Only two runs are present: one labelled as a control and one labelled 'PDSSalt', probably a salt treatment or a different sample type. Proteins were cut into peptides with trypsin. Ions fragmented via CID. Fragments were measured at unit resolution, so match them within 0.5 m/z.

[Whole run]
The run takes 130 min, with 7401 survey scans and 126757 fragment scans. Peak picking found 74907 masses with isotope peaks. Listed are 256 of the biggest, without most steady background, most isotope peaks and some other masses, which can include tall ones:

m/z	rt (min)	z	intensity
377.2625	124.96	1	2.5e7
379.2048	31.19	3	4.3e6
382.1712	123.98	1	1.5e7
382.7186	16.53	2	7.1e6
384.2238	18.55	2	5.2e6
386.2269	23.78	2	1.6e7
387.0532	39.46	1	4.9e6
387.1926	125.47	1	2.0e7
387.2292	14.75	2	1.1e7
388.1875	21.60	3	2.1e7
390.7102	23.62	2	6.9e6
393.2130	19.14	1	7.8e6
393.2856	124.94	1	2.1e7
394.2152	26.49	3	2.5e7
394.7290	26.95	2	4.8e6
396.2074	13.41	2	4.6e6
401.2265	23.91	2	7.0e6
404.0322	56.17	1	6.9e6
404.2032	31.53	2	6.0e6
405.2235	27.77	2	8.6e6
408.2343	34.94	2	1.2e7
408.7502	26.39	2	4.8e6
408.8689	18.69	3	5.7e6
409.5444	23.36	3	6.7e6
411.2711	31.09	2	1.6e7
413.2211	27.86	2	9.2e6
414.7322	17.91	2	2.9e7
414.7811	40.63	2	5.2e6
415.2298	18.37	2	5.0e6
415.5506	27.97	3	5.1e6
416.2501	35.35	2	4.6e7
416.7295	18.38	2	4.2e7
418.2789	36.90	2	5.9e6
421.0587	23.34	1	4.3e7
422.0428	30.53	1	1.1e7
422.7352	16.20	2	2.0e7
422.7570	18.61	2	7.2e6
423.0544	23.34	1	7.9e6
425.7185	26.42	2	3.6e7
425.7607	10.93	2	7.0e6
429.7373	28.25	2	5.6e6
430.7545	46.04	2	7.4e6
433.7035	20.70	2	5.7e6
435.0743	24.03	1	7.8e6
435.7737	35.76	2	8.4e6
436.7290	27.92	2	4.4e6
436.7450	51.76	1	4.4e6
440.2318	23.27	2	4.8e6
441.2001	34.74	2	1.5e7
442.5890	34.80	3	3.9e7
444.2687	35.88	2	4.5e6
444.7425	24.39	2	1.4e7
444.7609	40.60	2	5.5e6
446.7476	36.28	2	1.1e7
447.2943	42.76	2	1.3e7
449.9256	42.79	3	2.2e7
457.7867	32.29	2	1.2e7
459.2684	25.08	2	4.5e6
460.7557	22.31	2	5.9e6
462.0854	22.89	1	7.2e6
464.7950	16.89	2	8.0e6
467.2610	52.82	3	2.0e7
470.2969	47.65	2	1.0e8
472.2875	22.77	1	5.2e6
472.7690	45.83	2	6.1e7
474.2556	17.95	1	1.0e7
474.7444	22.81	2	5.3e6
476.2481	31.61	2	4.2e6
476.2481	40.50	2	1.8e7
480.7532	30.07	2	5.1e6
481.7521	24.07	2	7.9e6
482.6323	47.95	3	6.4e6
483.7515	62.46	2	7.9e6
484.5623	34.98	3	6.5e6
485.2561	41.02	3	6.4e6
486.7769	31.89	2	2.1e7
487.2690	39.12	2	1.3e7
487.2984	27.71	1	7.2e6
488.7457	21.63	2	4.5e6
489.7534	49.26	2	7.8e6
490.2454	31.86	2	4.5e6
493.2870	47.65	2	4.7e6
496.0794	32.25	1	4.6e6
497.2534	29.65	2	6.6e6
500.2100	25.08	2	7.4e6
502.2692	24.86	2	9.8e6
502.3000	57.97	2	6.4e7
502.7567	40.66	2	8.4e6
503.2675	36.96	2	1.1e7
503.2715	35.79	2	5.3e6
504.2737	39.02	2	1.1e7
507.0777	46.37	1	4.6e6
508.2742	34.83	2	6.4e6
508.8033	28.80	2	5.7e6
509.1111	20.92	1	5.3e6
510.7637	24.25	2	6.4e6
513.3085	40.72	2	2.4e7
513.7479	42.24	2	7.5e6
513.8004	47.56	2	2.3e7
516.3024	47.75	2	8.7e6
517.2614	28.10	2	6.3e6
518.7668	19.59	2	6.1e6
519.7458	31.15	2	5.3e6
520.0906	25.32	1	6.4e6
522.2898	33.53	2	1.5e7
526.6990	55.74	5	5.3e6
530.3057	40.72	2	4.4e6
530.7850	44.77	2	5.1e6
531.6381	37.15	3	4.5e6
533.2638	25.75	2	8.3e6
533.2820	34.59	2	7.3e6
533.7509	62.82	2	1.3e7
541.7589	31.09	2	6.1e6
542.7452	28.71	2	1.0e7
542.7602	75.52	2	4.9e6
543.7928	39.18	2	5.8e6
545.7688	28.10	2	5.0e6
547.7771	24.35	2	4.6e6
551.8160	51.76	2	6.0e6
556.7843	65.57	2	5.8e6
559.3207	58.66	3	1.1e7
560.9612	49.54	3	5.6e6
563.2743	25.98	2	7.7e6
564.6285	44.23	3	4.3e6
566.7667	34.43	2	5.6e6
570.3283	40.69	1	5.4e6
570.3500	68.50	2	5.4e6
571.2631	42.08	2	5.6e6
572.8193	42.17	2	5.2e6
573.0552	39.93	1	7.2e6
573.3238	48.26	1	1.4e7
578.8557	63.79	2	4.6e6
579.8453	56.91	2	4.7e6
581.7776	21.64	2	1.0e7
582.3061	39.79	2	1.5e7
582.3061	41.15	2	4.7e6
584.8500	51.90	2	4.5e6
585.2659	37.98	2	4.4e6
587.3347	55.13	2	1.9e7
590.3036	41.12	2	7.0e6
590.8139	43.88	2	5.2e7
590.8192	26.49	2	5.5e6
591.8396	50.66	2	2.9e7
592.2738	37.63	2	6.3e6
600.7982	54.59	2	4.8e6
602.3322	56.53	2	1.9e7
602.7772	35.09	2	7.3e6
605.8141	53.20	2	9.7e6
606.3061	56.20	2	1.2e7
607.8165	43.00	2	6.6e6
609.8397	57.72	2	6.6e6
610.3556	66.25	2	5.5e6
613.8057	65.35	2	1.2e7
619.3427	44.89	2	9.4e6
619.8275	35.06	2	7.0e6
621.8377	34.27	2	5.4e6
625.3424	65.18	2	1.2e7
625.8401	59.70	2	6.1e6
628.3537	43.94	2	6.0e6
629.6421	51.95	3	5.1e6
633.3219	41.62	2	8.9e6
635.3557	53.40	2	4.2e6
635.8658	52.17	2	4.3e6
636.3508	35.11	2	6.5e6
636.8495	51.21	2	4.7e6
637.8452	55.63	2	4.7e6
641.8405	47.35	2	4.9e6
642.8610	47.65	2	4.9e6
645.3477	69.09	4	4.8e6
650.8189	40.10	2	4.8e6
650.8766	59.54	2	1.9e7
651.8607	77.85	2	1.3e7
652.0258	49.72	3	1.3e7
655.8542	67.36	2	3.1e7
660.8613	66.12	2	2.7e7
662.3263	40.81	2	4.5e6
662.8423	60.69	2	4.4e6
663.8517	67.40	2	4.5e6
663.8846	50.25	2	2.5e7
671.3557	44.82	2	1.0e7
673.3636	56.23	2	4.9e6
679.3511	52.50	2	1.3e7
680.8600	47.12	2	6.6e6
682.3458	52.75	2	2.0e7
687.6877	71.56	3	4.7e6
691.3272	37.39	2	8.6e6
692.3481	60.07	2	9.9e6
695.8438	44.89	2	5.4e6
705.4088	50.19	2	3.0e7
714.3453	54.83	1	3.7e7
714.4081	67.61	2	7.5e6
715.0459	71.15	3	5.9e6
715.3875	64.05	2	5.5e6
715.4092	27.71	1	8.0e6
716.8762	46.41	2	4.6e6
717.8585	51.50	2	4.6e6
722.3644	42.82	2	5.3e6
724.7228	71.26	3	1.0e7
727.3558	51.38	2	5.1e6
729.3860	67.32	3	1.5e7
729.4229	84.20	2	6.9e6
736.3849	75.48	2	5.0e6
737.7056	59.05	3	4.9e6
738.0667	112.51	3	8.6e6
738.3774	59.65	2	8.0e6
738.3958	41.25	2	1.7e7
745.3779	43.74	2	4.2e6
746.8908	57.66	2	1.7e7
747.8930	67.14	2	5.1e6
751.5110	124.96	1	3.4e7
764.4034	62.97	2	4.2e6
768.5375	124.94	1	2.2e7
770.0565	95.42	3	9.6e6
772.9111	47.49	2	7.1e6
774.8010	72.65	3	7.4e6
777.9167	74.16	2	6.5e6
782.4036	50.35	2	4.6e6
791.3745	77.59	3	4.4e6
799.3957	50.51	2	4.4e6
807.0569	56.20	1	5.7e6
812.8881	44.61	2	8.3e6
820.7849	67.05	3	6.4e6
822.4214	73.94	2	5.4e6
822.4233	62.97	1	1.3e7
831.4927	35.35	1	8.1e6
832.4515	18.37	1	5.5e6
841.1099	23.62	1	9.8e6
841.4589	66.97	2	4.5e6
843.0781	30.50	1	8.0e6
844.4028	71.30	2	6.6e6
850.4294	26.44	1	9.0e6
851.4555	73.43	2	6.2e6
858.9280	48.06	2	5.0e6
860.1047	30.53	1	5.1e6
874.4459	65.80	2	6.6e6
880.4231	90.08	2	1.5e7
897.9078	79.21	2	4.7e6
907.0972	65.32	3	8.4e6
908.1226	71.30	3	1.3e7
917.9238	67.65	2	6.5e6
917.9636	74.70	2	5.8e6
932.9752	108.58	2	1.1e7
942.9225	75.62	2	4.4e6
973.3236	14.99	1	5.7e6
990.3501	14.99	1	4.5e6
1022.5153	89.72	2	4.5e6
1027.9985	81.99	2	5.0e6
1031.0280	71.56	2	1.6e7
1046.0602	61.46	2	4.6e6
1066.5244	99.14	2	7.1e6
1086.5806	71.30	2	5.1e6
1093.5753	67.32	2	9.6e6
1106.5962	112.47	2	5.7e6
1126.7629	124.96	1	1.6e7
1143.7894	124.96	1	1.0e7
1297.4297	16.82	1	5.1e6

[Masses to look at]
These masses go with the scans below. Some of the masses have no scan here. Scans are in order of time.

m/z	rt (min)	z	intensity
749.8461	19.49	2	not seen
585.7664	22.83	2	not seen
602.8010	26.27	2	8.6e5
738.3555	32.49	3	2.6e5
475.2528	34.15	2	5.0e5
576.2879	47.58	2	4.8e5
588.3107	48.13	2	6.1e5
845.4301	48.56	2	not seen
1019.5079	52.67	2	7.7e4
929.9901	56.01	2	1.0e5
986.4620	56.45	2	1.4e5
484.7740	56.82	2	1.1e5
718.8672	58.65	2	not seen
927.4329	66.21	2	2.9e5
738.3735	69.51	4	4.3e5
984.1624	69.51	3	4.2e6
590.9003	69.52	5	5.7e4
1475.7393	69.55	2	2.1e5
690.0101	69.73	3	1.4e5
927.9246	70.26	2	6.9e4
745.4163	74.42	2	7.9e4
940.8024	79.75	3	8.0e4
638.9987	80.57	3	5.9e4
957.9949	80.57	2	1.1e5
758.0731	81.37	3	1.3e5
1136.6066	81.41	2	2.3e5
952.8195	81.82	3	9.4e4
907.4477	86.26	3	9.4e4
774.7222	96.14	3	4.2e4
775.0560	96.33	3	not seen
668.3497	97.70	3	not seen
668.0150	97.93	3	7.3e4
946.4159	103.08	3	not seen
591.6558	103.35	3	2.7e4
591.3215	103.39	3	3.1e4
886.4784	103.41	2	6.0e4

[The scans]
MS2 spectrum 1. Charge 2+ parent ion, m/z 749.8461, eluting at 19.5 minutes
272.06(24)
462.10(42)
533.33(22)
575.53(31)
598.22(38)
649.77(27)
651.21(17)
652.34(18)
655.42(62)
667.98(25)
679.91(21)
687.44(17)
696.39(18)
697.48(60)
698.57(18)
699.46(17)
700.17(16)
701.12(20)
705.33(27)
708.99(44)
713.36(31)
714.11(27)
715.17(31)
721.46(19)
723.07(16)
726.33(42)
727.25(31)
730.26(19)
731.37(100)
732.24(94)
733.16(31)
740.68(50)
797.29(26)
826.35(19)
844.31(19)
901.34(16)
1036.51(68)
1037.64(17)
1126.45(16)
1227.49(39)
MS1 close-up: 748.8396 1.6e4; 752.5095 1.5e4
Fragment matches: y2 at 272.06, y5 at 598.22, y6 at 655.42, y7 at 726.33, y8 at 797.29, y13 at 1126.45, y15^2+ at 649.77, b11 at 844.31, b12 at 901.34, b15 at 1227.49, b11-H2O at 826.35, parent-H2O^2+ at 740.68
Shortlist: {"EATASGGGAAAGPNDPR": "very likely"}

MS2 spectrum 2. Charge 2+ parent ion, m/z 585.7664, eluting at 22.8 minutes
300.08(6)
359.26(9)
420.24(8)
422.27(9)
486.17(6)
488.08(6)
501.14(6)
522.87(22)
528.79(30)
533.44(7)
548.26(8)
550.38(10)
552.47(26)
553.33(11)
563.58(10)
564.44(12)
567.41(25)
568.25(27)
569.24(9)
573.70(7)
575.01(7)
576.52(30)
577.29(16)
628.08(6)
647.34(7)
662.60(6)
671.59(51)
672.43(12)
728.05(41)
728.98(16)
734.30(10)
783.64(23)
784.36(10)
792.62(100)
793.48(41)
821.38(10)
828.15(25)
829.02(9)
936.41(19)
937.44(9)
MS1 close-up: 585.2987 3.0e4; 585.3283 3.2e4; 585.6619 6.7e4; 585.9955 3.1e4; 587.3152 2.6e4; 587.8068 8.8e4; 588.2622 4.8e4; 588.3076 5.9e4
Fragment matches: y4 at 420.24, y5 at 548.26, y6 at 647.34, y8 at 821.38, y9 at 936.41, y7 or b7-NH3 at 734.30, parent-H2O^2+ at 576.52, y9 isotope at 937.44
Shortlist: {"FSDSSVQSDAK": "very likely"}

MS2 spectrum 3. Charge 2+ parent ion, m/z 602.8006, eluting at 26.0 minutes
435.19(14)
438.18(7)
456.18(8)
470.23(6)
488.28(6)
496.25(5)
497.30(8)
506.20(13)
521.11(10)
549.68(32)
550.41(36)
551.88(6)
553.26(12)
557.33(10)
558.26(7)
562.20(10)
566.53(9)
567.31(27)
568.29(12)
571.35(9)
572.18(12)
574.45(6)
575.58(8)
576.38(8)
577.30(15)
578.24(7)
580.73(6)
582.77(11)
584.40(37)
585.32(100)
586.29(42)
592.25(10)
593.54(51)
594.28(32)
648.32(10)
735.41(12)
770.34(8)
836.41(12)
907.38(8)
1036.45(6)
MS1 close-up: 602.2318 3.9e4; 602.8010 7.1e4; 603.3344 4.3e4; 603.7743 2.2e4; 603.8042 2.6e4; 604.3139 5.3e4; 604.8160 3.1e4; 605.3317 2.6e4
Fragment matches: y3 at 435.19, y4 at 506.20, y5 at 577.30, y6 at 648.32, y7 at 735.41, y8 at 836.41, y9 at 907.38, y10 at 1036.45, y11^2+ at 567.31, b5 at 470.23, b6 at 557.33, b9 at 770.34, y4-H2O at 488.28, parent-H2O^2+ at 593.54, y5 isotope at 578.24
Shortlist: {"APEATSAAAPYR": "near certain"}

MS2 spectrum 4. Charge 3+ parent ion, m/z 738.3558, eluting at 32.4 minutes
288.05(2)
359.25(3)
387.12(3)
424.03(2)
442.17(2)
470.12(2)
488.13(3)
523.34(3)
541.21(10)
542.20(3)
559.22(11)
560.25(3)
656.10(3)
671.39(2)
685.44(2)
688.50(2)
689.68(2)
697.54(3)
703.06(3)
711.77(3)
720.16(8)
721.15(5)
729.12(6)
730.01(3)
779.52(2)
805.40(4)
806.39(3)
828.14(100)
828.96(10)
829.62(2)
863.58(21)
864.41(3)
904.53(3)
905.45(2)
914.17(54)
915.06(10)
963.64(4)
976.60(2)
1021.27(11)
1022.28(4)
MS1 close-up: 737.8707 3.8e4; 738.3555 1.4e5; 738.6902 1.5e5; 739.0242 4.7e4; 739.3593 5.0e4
Fragment matches: y19^2+ at 828.14, y20^2+ at 863.58, y21^2+ at 914.17, y22^2+ at 963.64, y23^2+ at 1021.27, b3 at 288.05, b5 at 488.13, b6 at 559.22, b5-H2O at 470.12, b6-H2O at 541.21, b6-H2O isotope at 542.20, b6 isotope at 560.25
Shortlist: {"ATDVTAPGGGALAGGSRPSEGGGDR": "very likely"}

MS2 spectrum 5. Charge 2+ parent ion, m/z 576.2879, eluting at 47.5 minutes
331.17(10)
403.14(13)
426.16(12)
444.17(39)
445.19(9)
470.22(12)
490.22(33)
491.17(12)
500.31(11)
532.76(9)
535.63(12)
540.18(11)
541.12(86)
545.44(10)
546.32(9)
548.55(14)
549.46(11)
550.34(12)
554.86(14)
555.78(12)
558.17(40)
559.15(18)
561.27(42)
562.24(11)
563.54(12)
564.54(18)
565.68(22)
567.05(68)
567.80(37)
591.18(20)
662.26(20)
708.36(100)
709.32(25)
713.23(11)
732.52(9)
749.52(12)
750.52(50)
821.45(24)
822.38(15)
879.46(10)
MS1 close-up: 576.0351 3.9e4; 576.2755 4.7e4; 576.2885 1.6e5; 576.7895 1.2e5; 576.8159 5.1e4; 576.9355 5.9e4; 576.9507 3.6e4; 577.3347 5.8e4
Fragment matches: y3 at 403.14, y4 at 490.22, y5 at 561.27, y6 at 708.36, y7 at 821.45, y10^2+ at 532.76, b4 at 331.17, b5 at 444.17, b6 at 591.18, b7 at 662.26, b5-H2O at 426.16, parent-H2O^2+ at 567.05, b5 isotope at 445.19, y4 isotope at 491.17, y5 isotope at 562.24, y6 isotope at 709.32, y7 isotope at 822.38
Shortlist: {"SGDALFASVER": "near certain"}

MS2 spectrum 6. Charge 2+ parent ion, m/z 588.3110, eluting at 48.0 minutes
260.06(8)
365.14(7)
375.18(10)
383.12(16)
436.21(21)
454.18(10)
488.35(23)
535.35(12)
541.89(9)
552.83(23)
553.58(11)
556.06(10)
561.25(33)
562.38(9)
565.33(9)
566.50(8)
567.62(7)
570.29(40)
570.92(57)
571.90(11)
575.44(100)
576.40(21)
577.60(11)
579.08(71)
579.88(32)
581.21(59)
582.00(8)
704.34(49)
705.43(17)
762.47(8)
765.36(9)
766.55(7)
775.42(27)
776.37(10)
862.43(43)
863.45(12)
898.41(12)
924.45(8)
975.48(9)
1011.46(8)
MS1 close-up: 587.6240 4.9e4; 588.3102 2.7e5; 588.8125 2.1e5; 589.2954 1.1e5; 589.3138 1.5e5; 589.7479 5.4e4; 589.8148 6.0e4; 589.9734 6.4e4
Fragment matches: y2 at 260.06, y3 at 375.18, y4 at 488.35, y5 at 575.44, y6 at 704.34, y7 at 775.42, y8 at 862.43, y9 at 975.48, b4-H2O at 383.12, b5-H2O at 454.18, b9-H2O at 898.41, b10-H2O at 1011.46, parent-H2O^2+ at 579.08, y5 isotope at 576.40, y6 isotope at 705.43, y7 isotope at 776.37, y8 isotope at 863.45
Shortlist: {"EALSAESLDLK": "near certain"}

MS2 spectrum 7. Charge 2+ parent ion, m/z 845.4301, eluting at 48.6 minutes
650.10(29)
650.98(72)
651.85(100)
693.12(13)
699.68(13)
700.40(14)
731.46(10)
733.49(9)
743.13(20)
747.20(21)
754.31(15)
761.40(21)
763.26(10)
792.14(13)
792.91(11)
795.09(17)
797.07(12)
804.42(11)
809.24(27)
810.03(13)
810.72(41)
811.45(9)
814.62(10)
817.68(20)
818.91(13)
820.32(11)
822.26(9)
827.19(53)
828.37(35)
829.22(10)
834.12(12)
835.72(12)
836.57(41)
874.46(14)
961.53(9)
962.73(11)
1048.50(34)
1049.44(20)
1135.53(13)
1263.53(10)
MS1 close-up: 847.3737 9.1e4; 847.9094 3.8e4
Fragment matches: y7 at 761.40, y8 at 874.46, y9 at 961.53, y10 at 1048.50, y12 at 1263.53, y15^2+ at 795.09, parent-H2O^2+ at 836.57, y10 isotope at 1049.44
Shortlist: {"TPLDSQSSLGSEEVIK": "very likely"}

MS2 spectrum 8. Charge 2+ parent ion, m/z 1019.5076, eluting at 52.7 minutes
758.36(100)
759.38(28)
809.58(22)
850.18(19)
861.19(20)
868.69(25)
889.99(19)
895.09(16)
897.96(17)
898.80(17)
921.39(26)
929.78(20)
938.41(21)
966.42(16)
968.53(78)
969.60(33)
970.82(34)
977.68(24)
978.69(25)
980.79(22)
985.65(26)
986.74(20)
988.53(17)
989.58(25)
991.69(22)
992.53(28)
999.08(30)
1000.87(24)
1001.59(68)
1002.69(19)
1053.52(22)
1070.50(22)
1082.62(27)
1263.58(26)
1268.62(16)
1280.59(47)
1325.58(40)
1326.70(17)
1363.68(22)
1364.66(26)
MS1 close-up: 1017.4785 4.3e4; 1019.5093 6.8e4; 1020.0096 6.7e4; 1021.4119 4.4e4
Fragment matches: y7 at 758.36, y9 at 968.53, y10 at 1082.62, y12 at 1268.62, y13 at 1325.58, b10 at 1070.50, b12 at 1280.59, b9-H2O at 938.41, b10-NH3 at 1053.52, b12-NH3 at 1263.58, y7 isotope at 759.38, y9 isotope at 969.60, y13 isotope at 1326.70
Shortlist: {"IEQDNLGDANPLPSQELGK": "very likely"}

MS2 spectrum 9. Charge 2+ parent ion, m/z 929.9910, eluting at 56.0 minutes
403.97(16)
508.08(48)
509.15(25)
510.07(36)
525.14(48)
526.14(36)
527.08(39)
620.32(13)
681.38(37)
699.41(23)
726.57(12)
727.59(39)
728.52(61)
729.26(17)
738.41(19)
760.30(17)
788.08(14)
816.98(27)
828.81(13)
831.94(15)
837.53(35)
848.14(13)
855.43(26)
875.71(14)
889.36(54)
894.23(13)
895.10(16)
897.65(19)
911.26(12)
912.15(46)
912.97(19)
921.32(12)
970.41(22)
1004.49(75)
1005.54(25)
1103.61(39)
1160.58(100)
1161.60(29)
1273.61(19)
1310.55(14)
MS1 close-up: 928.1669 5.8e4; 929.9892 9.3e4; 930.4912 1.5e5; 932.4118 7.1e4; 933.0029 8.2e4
Fragment matches: y6 at 620.32, y9 at 889.36, y10 at 1004.49, y11 at 1103.61, y12 at 1160.58, y13 at 1273.61, b8 at 699.41, b10 at 855.43, b11 at 970.41, b15 at 1310.55, b8-H2O at 681.38, b9-H2O at 738.41, b10-H2O at 837.53, y10 isotope at 1005.54, y12 isotope at 1161.60
Shortlist: {"ATVTAAALGVDPTAASSDIK": "very likely"}

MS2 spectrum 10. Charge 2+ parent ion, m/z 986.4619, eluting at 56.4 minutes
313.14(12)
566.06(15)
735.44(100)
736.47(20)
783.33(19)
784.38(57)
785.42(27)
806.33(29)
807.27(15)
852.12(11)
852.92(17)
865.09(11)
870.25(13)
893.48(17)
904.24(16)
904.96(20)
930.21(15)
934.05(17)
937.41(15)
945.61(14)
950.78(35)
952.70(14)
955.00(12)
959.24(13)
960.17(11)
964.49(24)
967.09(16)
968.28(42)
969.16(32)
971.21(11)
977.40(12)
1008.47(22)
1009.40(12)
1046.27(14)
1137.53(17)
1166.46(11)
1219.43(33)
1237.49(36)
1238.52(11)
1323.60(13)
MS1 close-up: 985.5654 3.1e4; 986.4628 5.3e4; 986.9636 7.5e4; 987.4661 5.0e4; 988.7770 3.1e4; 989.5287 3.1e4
Fragment matches: y7 at 735.44, y8 at 806.33, y9 at 893.48, y10 at 1008.47, y11 at 1137.53, y13 at 1323.60, y18^2+ at 937.41, b9 at 964.49, b11 at 1166.46, b12 at 1237.49, b12-H2O at 1219.43, parent-H2O^2+ at 977.40, y7 isotope at 736.47, y8 isotope at 807.27, y10 isotope at 1009.40, b12 isotope at 1238.52
Shortlist: {"VTFTAEDAEDSAPSSAFVK": "very likely"}

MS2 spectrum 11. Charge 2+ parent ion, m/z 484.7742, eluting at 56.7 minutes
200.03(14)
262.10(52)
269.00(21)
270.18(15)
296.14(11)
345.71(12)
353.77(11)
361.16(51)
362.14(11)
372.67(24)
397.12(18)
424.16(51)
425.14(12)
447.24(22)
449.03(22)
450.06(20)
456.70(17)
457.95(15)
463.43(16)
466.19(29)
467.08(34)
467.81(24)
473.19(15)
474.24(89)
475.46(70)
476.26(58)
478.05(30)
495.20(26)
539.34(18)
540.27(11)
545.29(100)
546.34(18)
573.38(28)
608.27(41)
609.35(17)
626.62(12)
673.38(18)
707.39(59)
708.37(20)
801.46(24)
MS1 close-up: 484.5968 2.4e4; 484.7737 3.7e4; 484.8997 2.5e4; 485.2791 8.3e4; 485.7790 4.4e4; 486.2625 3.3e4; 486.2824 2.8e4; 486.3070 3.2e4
Fragment matches: y2 at 262.10, y3 at 361.16, y4 at 474.24, y5 at 545.29, y6 at 673.38, y7^2+ at 372.67, b3 at 296.14, b4 at 424.16, b5 at 495.20, b6 at 608.27, b7 at 707.39, y3 isotope at 362.14, b4 isotope at 425.14, y5 isotope at 546.34, b6 isotope at 609.35, b7 isotope at 708.37
Shortlist: {"(pyro)-QLAQALVDK": "very likely"}

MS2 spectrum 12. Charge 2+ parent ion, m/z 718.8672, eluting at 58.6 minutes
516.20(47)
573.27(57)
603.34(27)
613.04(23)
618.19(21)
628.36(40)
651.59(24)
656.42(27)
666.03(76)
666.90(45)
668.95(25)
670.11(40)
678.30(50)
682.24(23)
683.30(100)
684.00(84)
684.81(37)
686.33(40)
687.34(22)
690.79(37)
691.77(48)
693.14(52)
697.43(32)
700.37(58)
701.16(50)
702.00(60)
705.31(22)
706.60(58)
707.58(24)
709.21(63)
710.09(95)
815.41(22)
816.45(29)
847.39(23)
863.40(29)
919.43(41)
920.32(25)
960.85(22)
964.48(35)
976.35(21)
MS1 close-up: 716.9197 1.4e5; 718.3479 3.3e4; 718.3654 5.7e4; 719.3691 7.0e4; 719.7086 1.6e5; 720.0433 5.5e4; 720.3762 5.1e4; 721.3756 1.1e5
Fragment matches: y4 at 516.20, y5 at 573.27, y6 at 686.33, y7 at 815.41, b8 at 863.40, b6-H2O at 603.34, parent-H2O^2+ at 709.21, y6 isotope at 687.34
Shortlist: {"SPYSSVEIGPLMR as its M+1 isotope": "likely"}

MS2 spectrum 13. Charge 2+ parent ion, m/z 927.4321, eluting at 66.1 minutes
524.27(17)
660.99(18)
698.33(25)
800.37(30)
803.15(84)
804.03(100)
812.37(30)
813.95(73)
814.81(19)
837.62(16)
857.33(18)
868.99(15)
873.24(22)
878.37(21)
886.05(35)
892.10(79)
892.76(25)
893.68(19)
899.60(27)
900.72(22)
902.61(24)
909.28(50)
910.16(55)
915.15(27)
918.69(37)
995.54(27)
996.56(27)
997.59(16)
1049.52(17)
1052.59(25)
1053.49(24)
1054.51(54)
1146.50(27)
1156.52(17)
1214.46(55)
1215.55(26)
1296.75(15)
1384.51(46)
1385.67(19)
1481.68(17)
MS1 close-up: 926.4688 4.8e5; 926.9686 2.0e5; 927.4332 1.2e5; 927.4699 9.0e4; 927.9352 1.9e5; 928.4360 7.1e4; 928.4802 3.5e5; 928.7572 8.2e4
Fragment matches: y3 at 524.27, y5 at 698.33, y6 at 812.37, y9 at 1054.51, y10 at 1214.46, y12 at 1384.51, y14^2+ at 813.95, b7 at 800.37, b8 at 857.33, b11 at 1156.52, parent-H2O^2+ at 918.69, y10 isotope at 1215.55, y12 isotope at 1385.67
Shortlist: {"NILEGLC(cam)GNANSSYWR": "near certain"}

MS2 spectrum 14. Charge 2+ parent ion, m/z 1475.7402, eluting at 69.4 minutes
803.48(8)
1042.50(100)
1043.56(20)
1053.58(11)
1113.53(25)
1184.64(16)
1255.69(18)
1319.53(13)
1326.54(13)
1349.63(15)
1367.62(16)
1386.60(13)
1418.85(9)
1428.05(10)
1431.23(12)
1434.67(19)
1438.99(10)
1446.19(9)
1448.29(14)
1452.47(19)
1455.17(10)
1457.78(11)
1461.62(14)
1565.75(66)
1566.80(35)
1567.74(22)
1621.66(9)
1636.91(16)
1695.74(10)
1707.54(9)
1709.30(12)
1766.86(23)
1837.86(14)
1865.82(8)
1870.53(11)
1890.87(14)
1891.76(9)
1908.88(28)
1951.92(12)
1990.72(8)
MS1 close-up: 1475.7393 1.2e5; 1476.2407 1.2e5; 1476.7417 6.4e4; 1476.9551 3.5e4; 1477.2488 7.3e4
Fragment matches: y9 at 803.48, y12 at 1042.50, y13 at 1113.53, y14 at 1184.64, y15 at 1255.69, y16 at 1326.54, y19 at 1565.75, y20 at 1636.91, y25 at 1951.92, b20 at 1695.74, b21 at 1766.86, b22 at 1837.86, b23 at 1908.88, b16-H2O at 1367.62, b23-H2O at 1890.87, y12 isotope at 1043.56, y19 isotope at 1566.80, b23-H2O isotope at 1891.76
Shortlist: {"SVDDLILSVGSGGGGAPAAAAAAPAAGGAAAAEEK": "very likely"}

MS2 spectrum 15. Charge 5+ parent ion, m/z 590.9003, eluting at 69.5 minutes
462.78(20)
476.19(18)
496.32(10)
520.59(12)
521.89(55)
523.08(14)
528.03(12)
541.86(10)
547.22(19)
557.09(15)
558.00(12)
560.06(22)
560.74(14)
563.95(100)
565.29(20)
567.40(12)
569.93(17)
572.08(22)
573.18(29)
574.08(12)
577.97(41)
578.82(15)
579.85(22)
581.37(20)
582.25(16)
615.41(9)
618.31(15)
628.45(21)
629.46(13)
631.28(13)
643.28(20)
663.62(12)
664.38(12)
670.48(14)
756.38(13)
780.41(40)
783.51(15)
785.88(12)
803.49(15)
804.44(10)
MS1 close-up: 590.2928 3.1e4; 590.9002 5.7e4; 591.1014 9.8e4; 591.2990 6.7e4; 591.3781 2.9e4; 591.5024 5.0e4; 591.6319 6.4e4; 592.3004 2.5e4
Fragment matches: y4 at 476.19, y5 at 547.22, y6 at 618.31, y12^2+ at 521.89, y19^2+ at 783.51, b6 at 643.28, b7 at 756.38
Shortlist: {"SVDDLILSVGSGGGGAPAAAAAAPAAGGAAAAEEK": "very likely"}

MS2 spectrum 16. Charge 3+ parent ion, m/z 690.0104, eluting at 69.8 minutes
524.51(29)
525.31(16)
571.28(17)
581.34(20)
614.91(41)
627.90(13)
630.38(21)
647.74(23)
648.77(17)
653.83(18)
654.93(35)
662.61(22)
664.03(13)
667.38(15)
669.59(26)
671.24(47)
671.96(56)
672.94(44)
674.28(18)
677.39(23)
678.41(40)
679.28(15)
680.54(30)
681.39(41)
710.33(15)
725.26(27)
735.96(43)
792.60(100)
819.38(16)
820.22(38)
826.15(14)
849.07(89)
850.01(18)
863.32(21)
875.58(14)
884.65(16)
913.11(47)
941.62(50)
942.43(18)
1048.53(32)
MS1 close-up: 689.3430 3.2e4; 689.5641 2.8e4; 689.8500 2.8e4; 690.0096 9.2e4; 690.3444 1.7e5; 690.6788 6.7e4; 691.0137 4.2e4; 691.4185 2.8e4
Fragment matches: y6 at 630.38, y10^2+ at 571.28, y11^2+ at 614.91, y12^2+ at 671.24, y13^2+ at 735.96, y14^2+ at 792.60, y15^2+ at 849.07, y16^2+ at 884.65, y17^2+ at 913.11, y18^2+ at 941.62, b12^2+ or y12-H2O^2+ at 662.61
Shortlist: {"WGGALLELSQMHN(deam)GPESLK": "very likely", "WGGALLELSQ(deam)MHNGPESLK": "long shot"}

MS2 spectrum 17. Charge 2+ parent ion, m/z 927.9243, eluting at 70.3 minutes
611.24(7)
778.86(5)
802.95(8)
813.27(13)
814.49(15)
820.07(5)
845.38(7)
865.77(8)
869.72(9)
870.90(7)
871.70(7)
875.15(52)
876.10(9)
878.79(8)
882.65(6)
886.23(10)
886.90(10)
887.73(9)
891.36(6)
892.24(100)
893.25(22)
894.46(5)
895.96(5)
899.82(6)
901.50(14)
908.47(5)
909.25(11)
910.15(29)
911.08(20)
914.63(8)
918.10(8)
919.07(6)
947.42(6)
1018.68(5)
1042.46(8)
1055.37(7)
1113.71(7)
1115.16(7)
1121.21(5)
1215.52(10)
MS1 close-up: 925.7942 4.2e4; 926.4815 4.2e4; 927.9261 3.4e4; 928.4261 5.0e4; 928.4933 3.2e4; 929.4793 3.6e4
Fragment matches: y4 at 611.24, y6 at 813.27, y9 at 1055.37, y10 at 1215.52, y14^2+ at 814.49, b10 at 1042.46
Shortlist: {"NILEGLC(cam)GNAN(deam)SSYWR": "likely"}

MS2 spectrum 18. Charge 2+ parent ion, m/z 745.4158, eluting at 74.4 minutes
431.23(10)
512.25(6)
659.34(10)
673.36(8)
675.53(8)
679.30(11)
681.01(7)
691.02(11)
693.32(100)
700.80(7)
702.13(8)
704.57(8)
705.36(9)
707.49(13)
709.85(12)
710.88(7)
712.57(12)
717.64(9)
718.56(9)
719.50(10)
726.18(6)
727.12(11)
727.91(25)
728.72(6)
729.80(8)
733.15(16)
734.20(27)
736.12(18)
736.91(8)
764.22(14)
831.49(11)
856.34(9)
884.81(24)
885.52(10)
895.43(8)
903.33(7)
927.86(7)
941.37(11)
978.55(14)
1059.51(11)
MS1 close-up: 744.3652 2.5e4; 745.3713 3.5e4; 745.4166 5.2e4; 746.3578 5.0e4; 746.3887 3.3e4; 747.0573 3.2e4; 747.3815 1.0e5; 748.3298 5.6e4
Fragment matches: y4 at 431.23, y6 at 673.36, y8 at 831.49, y9 at 978.55, b5 at 512.25, b6 at 659.34, b10 at 1059.51
Shortlist: {"VLEVAFSALEGLNK": "very likely"}

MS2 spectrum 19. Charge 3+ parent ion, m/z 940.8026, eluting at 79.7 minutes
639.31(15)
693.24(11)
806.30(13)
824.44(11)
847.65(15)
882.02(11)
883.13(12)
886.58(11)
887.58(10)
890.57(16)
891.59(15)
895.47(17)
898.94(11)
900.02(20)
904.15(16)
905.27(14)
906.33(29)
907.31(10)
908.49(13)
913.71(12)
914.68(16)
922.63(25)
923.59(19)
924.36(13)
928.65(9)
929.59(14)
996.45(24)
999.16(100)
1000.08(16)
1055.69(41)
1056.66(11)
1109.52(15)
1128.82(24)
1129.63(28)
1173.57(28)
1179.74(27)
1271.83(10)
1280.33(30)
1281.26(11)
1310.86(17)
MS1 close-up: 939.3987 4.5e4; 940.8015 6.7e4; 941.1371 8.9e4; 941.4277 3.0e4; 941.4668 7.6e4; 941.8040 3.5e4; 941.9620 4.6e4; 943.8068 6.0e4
Fragment matches: y6 at 693.24, y8 at 895.47, y9 at 996.45, b23^2+ at 1173.57, b25^2+ at 1280.33, b18-H2O^2+ at 904.15, b21-H2O^2+ at 1055.69, y10 or b11 at 1109.52
Shortlist: {"LLEAQNLAANASIEGESLTDSFANVDK": "toss-up"}

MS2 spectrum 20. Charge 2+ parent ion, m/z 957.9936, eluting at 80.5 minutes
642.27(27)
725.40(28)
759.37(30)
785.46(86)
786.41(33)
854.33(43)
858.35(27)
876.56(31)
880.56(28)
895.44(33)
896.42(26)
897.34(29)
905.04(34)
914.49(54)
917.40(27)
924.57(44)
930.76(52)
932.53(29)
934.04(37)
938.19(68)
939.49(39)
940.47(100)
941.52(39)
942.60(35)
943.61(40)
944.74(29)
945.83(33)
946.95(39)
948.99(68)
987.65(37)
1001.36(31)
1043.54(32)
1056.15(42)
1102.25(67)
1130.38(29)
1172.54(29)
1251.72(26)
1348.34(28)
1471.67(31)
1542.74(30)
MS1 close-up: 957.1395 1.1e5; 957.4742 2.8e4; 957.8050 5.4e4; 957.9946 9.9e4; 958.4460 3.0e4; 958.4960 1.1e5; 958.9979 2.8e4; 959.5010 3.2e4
Fragment matches: y7 at 785.46, y8 at 914.49, y9 at 1043.54, y10 at 1172.54, b6 at 642.27, b9 at 1001.36, b10 at 1130.38, b13 at 1471.67, b14 at 1542.74, b7-H2O at 725.40, parent-H2O^2+ at 948.99, y7 isotope at 786.41
Shortlist: {"(ac)-ATIVNTTEEEPMLAVVR": "very likely"}

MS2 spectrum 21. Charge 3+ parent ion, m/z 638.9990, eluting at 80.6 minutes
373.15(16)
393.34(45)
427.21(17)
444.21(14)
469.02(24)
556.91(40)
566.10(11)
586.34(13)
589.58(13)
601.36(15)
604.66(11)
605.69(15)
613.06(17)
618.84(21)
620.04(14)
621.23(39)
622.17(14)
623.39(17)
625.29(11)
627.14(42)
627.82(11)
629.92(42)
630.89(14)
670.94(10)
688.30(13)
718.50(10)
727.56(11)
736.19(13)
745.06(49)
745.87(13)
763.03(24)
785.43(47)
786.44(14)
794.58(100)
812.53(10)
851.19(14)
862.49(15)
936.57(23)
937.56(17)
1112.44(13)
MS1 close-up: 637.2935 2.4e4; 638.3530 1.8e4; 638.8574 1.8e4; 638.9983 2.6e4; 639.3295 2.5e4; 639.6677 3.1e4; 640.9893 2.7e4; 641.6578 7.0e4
Fragment matches: y3 at 373.15, y4 at 444.21, y6 at 688.30, y7 at 785.43, y7^2+ at 393.34, y13^2+ at 745.06, y14^2+ at 794.58, y15^2+ at 851.19, b4 at 427.21, b6-NH3 at 625.29, b10-H2O at 1112.44, b10-H2O^2+ at 556.91, b12-H2O^2+ at 670.94, b14-H2O^2+ at 763.03, b15-H2O^2+ at 812.53, y7 isotope at 786.44
Shortlist: {"(ac)-ATIVNTTEEEPMLAVVR": "near certain"}

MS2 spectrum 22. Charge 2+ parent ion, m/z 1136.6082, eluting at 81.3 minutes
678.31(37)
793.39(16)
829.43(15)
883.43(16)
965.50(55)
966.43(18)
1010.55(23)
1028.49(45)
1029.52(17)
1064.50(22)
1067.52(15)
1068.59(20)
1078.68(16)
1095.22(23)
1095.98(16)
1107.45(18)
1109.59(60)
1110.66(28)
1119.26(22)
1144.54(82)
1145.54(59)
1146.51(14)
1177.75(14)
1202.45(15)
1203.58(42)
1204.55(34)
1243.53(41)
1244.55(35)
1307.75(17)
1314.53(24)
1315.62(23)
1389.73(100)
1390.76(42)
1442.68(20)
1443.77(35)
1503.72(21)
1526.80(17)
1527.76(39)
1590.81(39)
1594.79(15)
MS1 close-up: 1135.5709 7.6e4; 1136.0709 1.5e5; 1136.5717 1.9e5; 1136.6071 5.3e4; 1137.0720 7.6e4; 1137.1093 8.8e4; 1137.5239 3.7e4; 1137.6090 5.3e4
Fragment matches: y6 at 678.31, y7 at 793.39, y9 at 965.50, y10 at 1064.50, y11 at 1177.75, y13 at 1389.73, y14 at 1503.72, y15 at 1590.81, b9 at 883.43, b13 at 1307.75, b16 at 1594.79, a11 at 1067.52, y9 isotope at 966.43, y13 isotope at 1390.76
Shortlist: {"AIGVDLLSNPDLVATDPTVSFK": "very likely"}

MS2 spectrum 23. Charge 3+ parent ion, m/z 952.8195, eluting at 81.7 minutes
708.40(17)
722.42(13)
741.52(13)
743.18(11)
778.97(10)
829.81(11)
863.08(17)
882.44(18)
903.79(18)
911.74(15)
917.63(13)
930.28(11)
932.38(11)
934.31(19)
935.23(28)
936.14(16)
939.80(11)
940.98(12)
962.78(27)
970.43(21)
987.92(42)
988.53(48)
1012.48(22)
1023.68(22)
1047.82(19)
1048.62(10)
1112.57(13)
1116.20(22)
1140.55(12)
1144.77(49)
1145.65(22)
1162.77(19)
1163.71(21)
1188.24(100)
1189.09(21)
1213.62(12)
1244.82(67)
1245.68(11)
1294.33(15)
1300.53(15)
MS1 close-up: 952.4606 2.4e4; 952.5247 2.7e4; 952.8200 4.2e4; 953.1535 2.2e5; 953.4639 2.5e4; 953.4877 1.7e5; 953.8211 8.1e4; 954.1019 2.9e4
Fragment matches: y5 at 708.40, y7 at 970.43, y9 at 1140.55, y10 at 1300.53, y16^2+ at 939.80, y17^2+ at 987.92, y18^2+ at 1023.68, y20^2+ at 1116.20, y21^2+ at 1144.77, y22^2+ at 1188.24, y23^2+ at 1244.82, y24^2+ at 1294.33, b16^2+ at 722.42, b17^2+ at 778.97, b10 or y14^2+ at 882.44
Shortlist: {"IGVVLSGGQAPGGHNVIC(cam)GIFDYLQER": "near certain"}

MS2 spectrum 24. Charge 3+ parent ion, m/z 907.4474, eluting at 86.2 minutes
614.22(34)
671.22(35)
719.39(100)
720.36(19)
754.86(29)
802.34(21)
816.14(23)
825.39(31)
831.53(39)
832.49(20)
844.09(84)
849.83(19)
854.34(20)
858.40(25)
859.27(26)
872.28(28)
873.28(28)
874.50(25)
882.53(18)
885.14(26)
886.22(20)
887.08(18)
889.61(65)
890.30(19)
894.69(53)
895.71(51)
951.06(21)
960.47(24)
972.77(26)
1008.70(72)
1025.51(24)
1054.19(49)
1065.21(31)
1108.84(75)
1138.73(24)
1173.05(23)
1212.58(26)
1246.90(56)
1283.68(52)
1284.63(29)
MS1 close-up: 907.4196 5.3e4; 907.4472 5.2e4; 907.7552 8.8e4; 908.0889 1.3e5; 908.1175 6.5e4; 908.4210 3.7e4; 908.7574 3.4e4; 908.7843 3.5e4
Fragment matches: y9 at 1025.51, y15^2+ at 844.09, y16^2+ at 894.69, y17^2+ at 951.06, y18^2+ at 1008.70, y19^2+ at 1065.21, y20^2+ at 1108.84, y21^2+ at 1173.05, y22^2+ at 1246.90, y22^3+ at 831.53, b7-H2O at 802.34
Shortlist: {"EVFESLDLTGYDLNVDLLDVHADK": "very likely"}

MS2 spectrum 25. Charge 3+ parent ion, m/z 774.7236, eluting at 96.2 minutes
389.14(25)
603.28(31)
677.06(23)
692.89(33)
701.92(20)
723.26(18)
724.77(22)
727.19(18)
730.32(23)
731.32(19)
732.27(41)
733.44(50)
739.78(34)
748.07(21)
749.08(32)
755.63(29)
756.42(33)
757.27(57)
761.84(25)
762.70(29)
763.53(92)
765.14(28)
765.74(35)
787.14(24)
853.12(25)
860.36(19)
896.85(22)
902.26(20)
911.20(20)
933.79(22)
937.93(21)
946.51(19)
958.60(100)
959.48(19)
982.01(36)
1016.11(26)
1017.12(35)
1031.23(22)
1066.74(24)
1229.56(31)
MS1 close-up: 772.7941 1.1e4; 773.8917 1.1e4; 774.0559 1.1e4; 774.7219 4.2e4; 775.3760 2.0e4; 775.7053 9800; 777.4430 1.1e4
Fragment matches: y3 at 389.14, y5 at 603.28, y6 at 732.27, y15^2+ at 896.85, b8 at 902.26, b11 at 1229.56, b13^2+ at 739.78, b15^2+ at 860.36, b16^2+ at 911.20, b18^2+ at 1017.12, y12-H2O^2+ at 701.92, b13-H2O^2+ at 730.32, b17-H2O^2+ at 958.60, y8 or y16^2+ at 946.51
Shortlist: {"LMGEVENEDLVFTLETIVDR": "very likely"}

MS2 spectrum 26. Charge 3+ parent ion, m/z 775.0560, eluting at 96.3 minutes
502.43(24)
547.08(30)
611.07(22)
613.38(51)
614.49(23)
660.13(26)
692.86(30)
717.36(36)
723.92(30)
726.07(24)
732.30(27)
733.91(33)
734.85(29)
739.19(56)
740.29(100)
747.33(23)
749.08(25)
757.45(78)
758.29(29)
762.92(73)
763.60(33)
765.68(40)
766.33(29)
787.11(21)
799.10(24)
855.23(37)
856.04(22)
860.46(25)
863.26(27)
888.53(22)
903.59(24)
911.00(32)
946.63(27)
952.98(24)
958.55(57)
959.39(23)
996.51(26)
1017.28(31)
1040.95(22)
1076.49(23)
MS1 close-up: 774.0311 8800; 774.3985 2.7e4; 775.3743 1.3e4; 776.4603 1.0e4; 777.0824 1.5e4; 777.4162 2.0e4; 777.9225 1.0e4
Fragment matches: y4 at 502.43, y6 at 732.30, b13^2+ at 739.19, b15^2+ at 860.46, b16^2+ at 911.00, y9-NH3 at 1076.49, b14-H2O^2+ at 787.11, b17-H2O^2+ at 958.55, y16^2+ or y8 at 946.63, b9 or b18^2+ at 1017.28
Shortlist: {"LMGEVENEDLVFTLETIVDR as its M+1 isotope": "likely"}

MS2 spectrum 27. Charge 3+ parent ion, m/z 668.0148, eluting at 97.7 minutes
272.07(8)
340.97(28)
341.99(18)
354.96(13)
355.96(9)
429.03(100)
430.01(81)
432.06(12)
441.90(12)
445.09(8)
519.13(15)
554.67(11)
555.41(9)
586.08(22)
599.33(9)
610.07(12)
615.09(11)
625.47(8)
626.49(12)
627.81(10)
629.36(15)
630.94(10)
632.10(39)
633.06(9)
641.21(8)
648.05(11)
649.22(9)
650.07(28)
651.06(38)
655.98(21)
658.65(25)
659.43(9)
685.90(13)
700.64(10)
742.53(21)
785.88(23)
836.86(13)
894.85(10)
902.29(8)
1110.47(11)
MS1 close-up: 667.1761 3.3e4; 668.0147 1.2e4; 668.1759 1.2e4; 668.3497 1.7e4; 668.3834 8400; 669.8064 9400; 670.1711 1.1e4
Fragment matches: y2 at 272.07, y3 at 432.06, y4 at 519.13, y5 at 632.10, y10^2+ at 610.07, y14^2+ at 836.86, y15^2+ at 894.85, b10 at 1110.47, b11^2+ at 629.36, b12^2+ at 685.90, b13^2+ at 742.53, b14^2+ at 785.88, y5 isotope at 633.06
Shortlist: {"TLDPEDIVVQFIISC(cam)PR": "very likely"}

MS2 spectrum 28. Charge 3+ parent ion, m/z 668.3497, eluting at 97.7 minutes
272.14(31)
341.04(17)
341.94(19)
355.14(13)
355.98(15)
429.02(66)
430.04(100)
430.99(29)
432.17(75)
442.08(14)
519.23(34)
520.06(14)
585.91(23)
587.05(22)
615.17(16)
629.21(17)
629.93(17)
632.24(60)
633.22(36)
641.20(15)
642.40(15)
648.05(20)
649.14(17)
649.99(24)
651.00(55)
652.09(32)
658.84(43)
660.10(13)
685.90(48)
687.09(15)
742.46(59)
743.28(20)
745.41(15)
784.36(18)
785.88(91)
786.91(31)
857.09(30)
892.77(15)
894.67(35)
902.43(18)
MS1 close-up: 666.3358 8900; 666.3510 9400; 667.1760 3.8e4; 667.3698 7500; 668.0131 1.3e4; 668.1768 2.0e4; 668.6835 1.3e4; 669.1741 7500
Fragment matches: y2 at 272.14, y3 at 432.17, y4 at 519.23, y5 at 632.24, y6 at 745.41, y15^2+ at 894.67, b7 at 784.36, b8^2+ at 442.08, b11^2+ at 629.21, b12^2+ at 685.90, b13^2+ at 742.46, b14^2+ at 785.88, b15-H2O^2+ at 857.09, y4 isotope at 520.06
Shortlist: {"TLDPEDIVVQFIISC(cam)PR as its M+1 isotope": "near certain"}

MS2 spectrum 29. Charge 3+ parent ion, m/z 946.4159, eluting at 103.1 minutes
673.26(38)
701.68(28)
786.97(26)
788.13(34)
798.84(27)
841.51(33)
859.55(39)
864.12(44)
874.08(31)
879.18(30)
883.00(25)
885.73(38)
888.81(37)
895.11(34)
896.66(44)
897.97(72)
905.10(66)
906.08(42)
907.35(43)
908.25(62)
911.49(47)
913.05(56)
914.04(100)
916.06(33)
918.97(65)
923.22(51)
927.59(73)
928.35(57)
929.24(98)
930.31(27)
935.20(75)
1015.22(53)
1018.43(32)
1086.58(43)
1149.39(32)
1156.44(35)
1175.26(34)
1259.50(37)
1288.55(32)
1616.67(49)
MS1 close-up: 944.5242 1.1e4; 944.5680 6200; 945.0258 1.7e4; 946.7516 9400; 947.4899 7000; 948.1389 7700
Fragment matches: y6 at 673.26, y7 at 788.13, b14^2+ at 701.68, b18^2+ at 896.66, b13 or b25^2+ at 1288.55
Shortlist: {"SLADELSAMDAALLDMSGEEDPDAQDK": "toss-up"}

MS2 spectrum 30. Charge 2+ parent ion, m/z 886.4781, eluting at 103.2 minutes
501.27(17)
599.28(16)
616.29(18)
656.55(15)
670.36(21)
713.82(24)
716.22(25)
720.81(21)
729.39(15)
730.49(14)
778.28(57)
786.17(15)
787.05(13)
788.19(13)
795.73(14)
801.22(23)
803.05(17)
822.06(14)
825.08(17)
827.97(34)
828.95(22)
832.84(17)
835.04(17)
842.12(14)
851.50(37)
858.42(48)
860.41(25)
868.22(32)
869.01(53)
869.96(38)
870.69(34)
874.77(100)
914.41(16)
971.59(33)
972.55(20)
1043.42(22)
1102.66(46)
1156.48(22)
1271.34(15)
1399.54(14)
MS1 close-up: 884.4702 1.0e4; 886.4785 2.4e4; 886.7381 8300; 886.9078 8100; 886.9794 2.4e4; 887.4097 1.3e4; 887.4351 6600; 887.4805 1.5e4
Fragment matches: y4 at 501.27, y5 at 616.29, y6 at 729.39, y7 at 858.42, y8 at 971.59, y9 at 1102.66, b5 at 599.28, b6 at 670.36, b7 at 801.22, b8 at 914.41, b9 at 1043.42, b10 at 1156.48, b12 at 1399.54, y8 isotope at 972.55
Shortlist: {"LDLQEAMLELDQILK": "near certain"}

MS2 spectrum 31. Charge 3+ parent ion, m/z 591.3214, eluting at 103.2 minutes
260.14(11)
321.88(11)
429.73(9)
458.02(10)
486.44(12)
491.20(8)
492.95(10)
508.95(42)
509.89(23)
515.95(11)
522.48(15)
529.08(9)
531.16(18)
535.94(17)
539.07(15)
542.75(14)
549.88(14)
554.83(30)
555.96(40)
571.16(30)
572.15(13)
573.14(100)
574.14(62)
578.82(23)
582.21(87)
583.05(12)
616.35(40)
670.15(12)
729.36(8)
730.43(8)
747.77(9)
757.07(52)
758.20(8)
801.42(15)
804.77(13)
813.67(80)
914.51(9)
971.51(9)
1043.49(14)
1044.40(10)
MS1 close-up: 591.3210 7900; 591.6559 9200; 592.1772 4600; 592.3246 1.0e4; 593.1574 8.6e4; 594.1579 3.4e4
Same neutral mass as scan 30, in a different charge state and at about the same time. The peaks in common include scan 30's b6, b7, b8, b9, y5, y6 and y8.
Fragment matches: y2 at 260.14, y5 at 616.35, y6 at 729.36, y7^2+ at 429.73, y8 at 971.51, y8^2+ at 486.44, b6 at 670.15, b7 at 801.42, b8 at 914.51, b8^2+ at 458.02, b9 at 1043.49, b9^2+ at 522.48, b13^2+ at 757.07, b14^2+ at 813.67, b5-NH3 at 582.21, b5-NH3 isotope at 583.05, b9 isotope at 1044.40
Shortlist: {"LDLQEAMLELDQILK": "very likely"}

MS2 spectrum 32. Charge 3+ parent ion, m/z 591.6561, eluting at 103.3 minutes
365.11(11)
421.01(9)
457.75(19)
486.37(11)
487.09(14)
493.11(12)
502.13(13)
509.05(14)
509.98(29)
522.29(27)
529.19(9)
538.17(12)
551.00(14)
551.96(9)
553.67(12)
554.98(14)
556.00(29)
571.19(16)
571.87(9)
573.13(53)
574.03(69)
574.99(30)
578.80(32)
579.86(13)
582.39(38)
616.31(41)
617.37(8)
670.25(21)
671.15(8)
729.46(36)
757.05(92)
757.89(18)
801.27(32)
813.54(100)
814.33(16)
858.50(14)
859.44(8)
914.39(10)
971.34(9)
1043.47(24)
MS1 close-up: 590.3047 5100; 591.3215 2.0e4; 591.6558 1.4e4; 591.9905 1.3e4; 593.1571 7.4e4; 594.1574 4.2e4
Fragment matches: y5 at 616.31, y6 at 729.46, y7 at 858.50, y8^2+ at 486.37, b6 at 670.25, b7 at 801.27, b8 at 914.39, b8^2+ at 457.75, b9 at 1043.47, b9^2+ at 522.29, b10^2+ at 578.80, b13^2+ at 757.05, b14^2+ at 813.54, y5 isotope at 617.37, b6 isotope at 671.15, y7 isotope at 859.44
Shortlist: {"LDLQEAMLELDQILK as its M+1 isotope": "very likely"}

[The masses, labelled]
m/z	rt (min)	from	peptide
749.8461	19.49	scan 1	EATASGGGAAAGPNDPR
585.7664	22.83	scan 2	FSDSSVQSDAK
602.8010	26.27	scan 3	APEATSAAAPYR
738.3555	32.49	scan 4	ATDVTAPGGGALAGGSRPSEGGGDR
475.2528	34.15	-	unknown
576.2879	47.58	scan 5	SGDALFASVER
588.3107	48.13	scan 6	EALSAESLDLK
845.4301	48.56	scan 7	TPLDSQSSLGSEEVIK
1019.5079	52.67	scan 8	IEQDNLGDANPLPSQELGK
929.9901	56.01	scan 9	ATVTAAALGVDPTAASSDIK
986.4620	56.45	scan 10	VTFTAEDAEDSAPSSAFVK
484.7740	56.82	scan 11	(pyro)-QLAQALVDK
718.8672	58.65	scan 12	SPYSSVEIGPLMR as its M+1 isotope (uncertain)
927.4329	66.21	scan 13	NILEGLC(cam)GNANSSYWR
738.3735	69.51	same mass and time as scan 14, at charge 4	SVDDLILSVGSGGGGAPAAAAAAPAAGGAAAAEEK
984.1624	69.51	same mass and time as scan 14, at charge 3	SVDDLILSVGSGGGGAPAAAAAAPAAGGAAAAEEK
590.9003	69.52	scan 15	SVDDLILSVGSGGGGAPAAAAAAPAAGGAAAAEEK
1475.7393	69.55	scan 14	SVDDLILSVGSGGGGAPAAAAAAPAAGGAAAAEEK
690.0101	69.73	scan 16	WGGALLELSQMHN(deam)GPESLK (site uncertain)
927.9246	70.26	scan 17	NILEGLC(cam)GNAN(deam)SSYWR (uncertain)
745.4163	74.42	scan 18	VLEVAFSALEGLNK
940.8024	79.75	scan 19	LLEAQNLAANASIEGESLTDSFANVDK (uncertain)
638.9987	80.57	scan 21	(ac)-ATIVNTTEEEPMLAVVR
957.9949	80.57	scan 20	(ac)-ATIVNTTEEEPMLAVVR
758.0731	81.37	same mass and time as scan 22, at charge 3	AIGVDLLSNPDLVATDPTVSFK
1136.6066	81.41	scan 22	AIGVDLLSNPDLVATDPTVSFK
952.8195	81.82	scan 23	IGVVLSGGQAPGGHNVIC(cam)GIFDYLQER
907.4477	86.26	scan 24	EVFESLDLTGYDLNVDLLDVHADK
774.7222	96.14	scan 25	LMGEVENEDLVFTLETIVDR
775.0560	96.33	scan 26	LMGEVENEDLVFTLETIVDR as its M+1 isotope (uncertain)
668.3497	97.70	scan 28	TLDPEDIVVQFIISC(cam)PR as its M+1 isotope
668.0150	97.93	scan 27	TLDPEDIVVQFIISC(cam)PR
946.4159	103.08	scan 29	SLADELSAMDAALLDMSGEEDPDAQDK (uncertain)
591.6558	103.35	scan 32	LDLQEAMLELDQILK as its M+1 isotope
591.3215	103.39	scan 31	LDLQEAMLELDQILK
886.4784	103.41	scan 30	LDLQEAMLELDQILK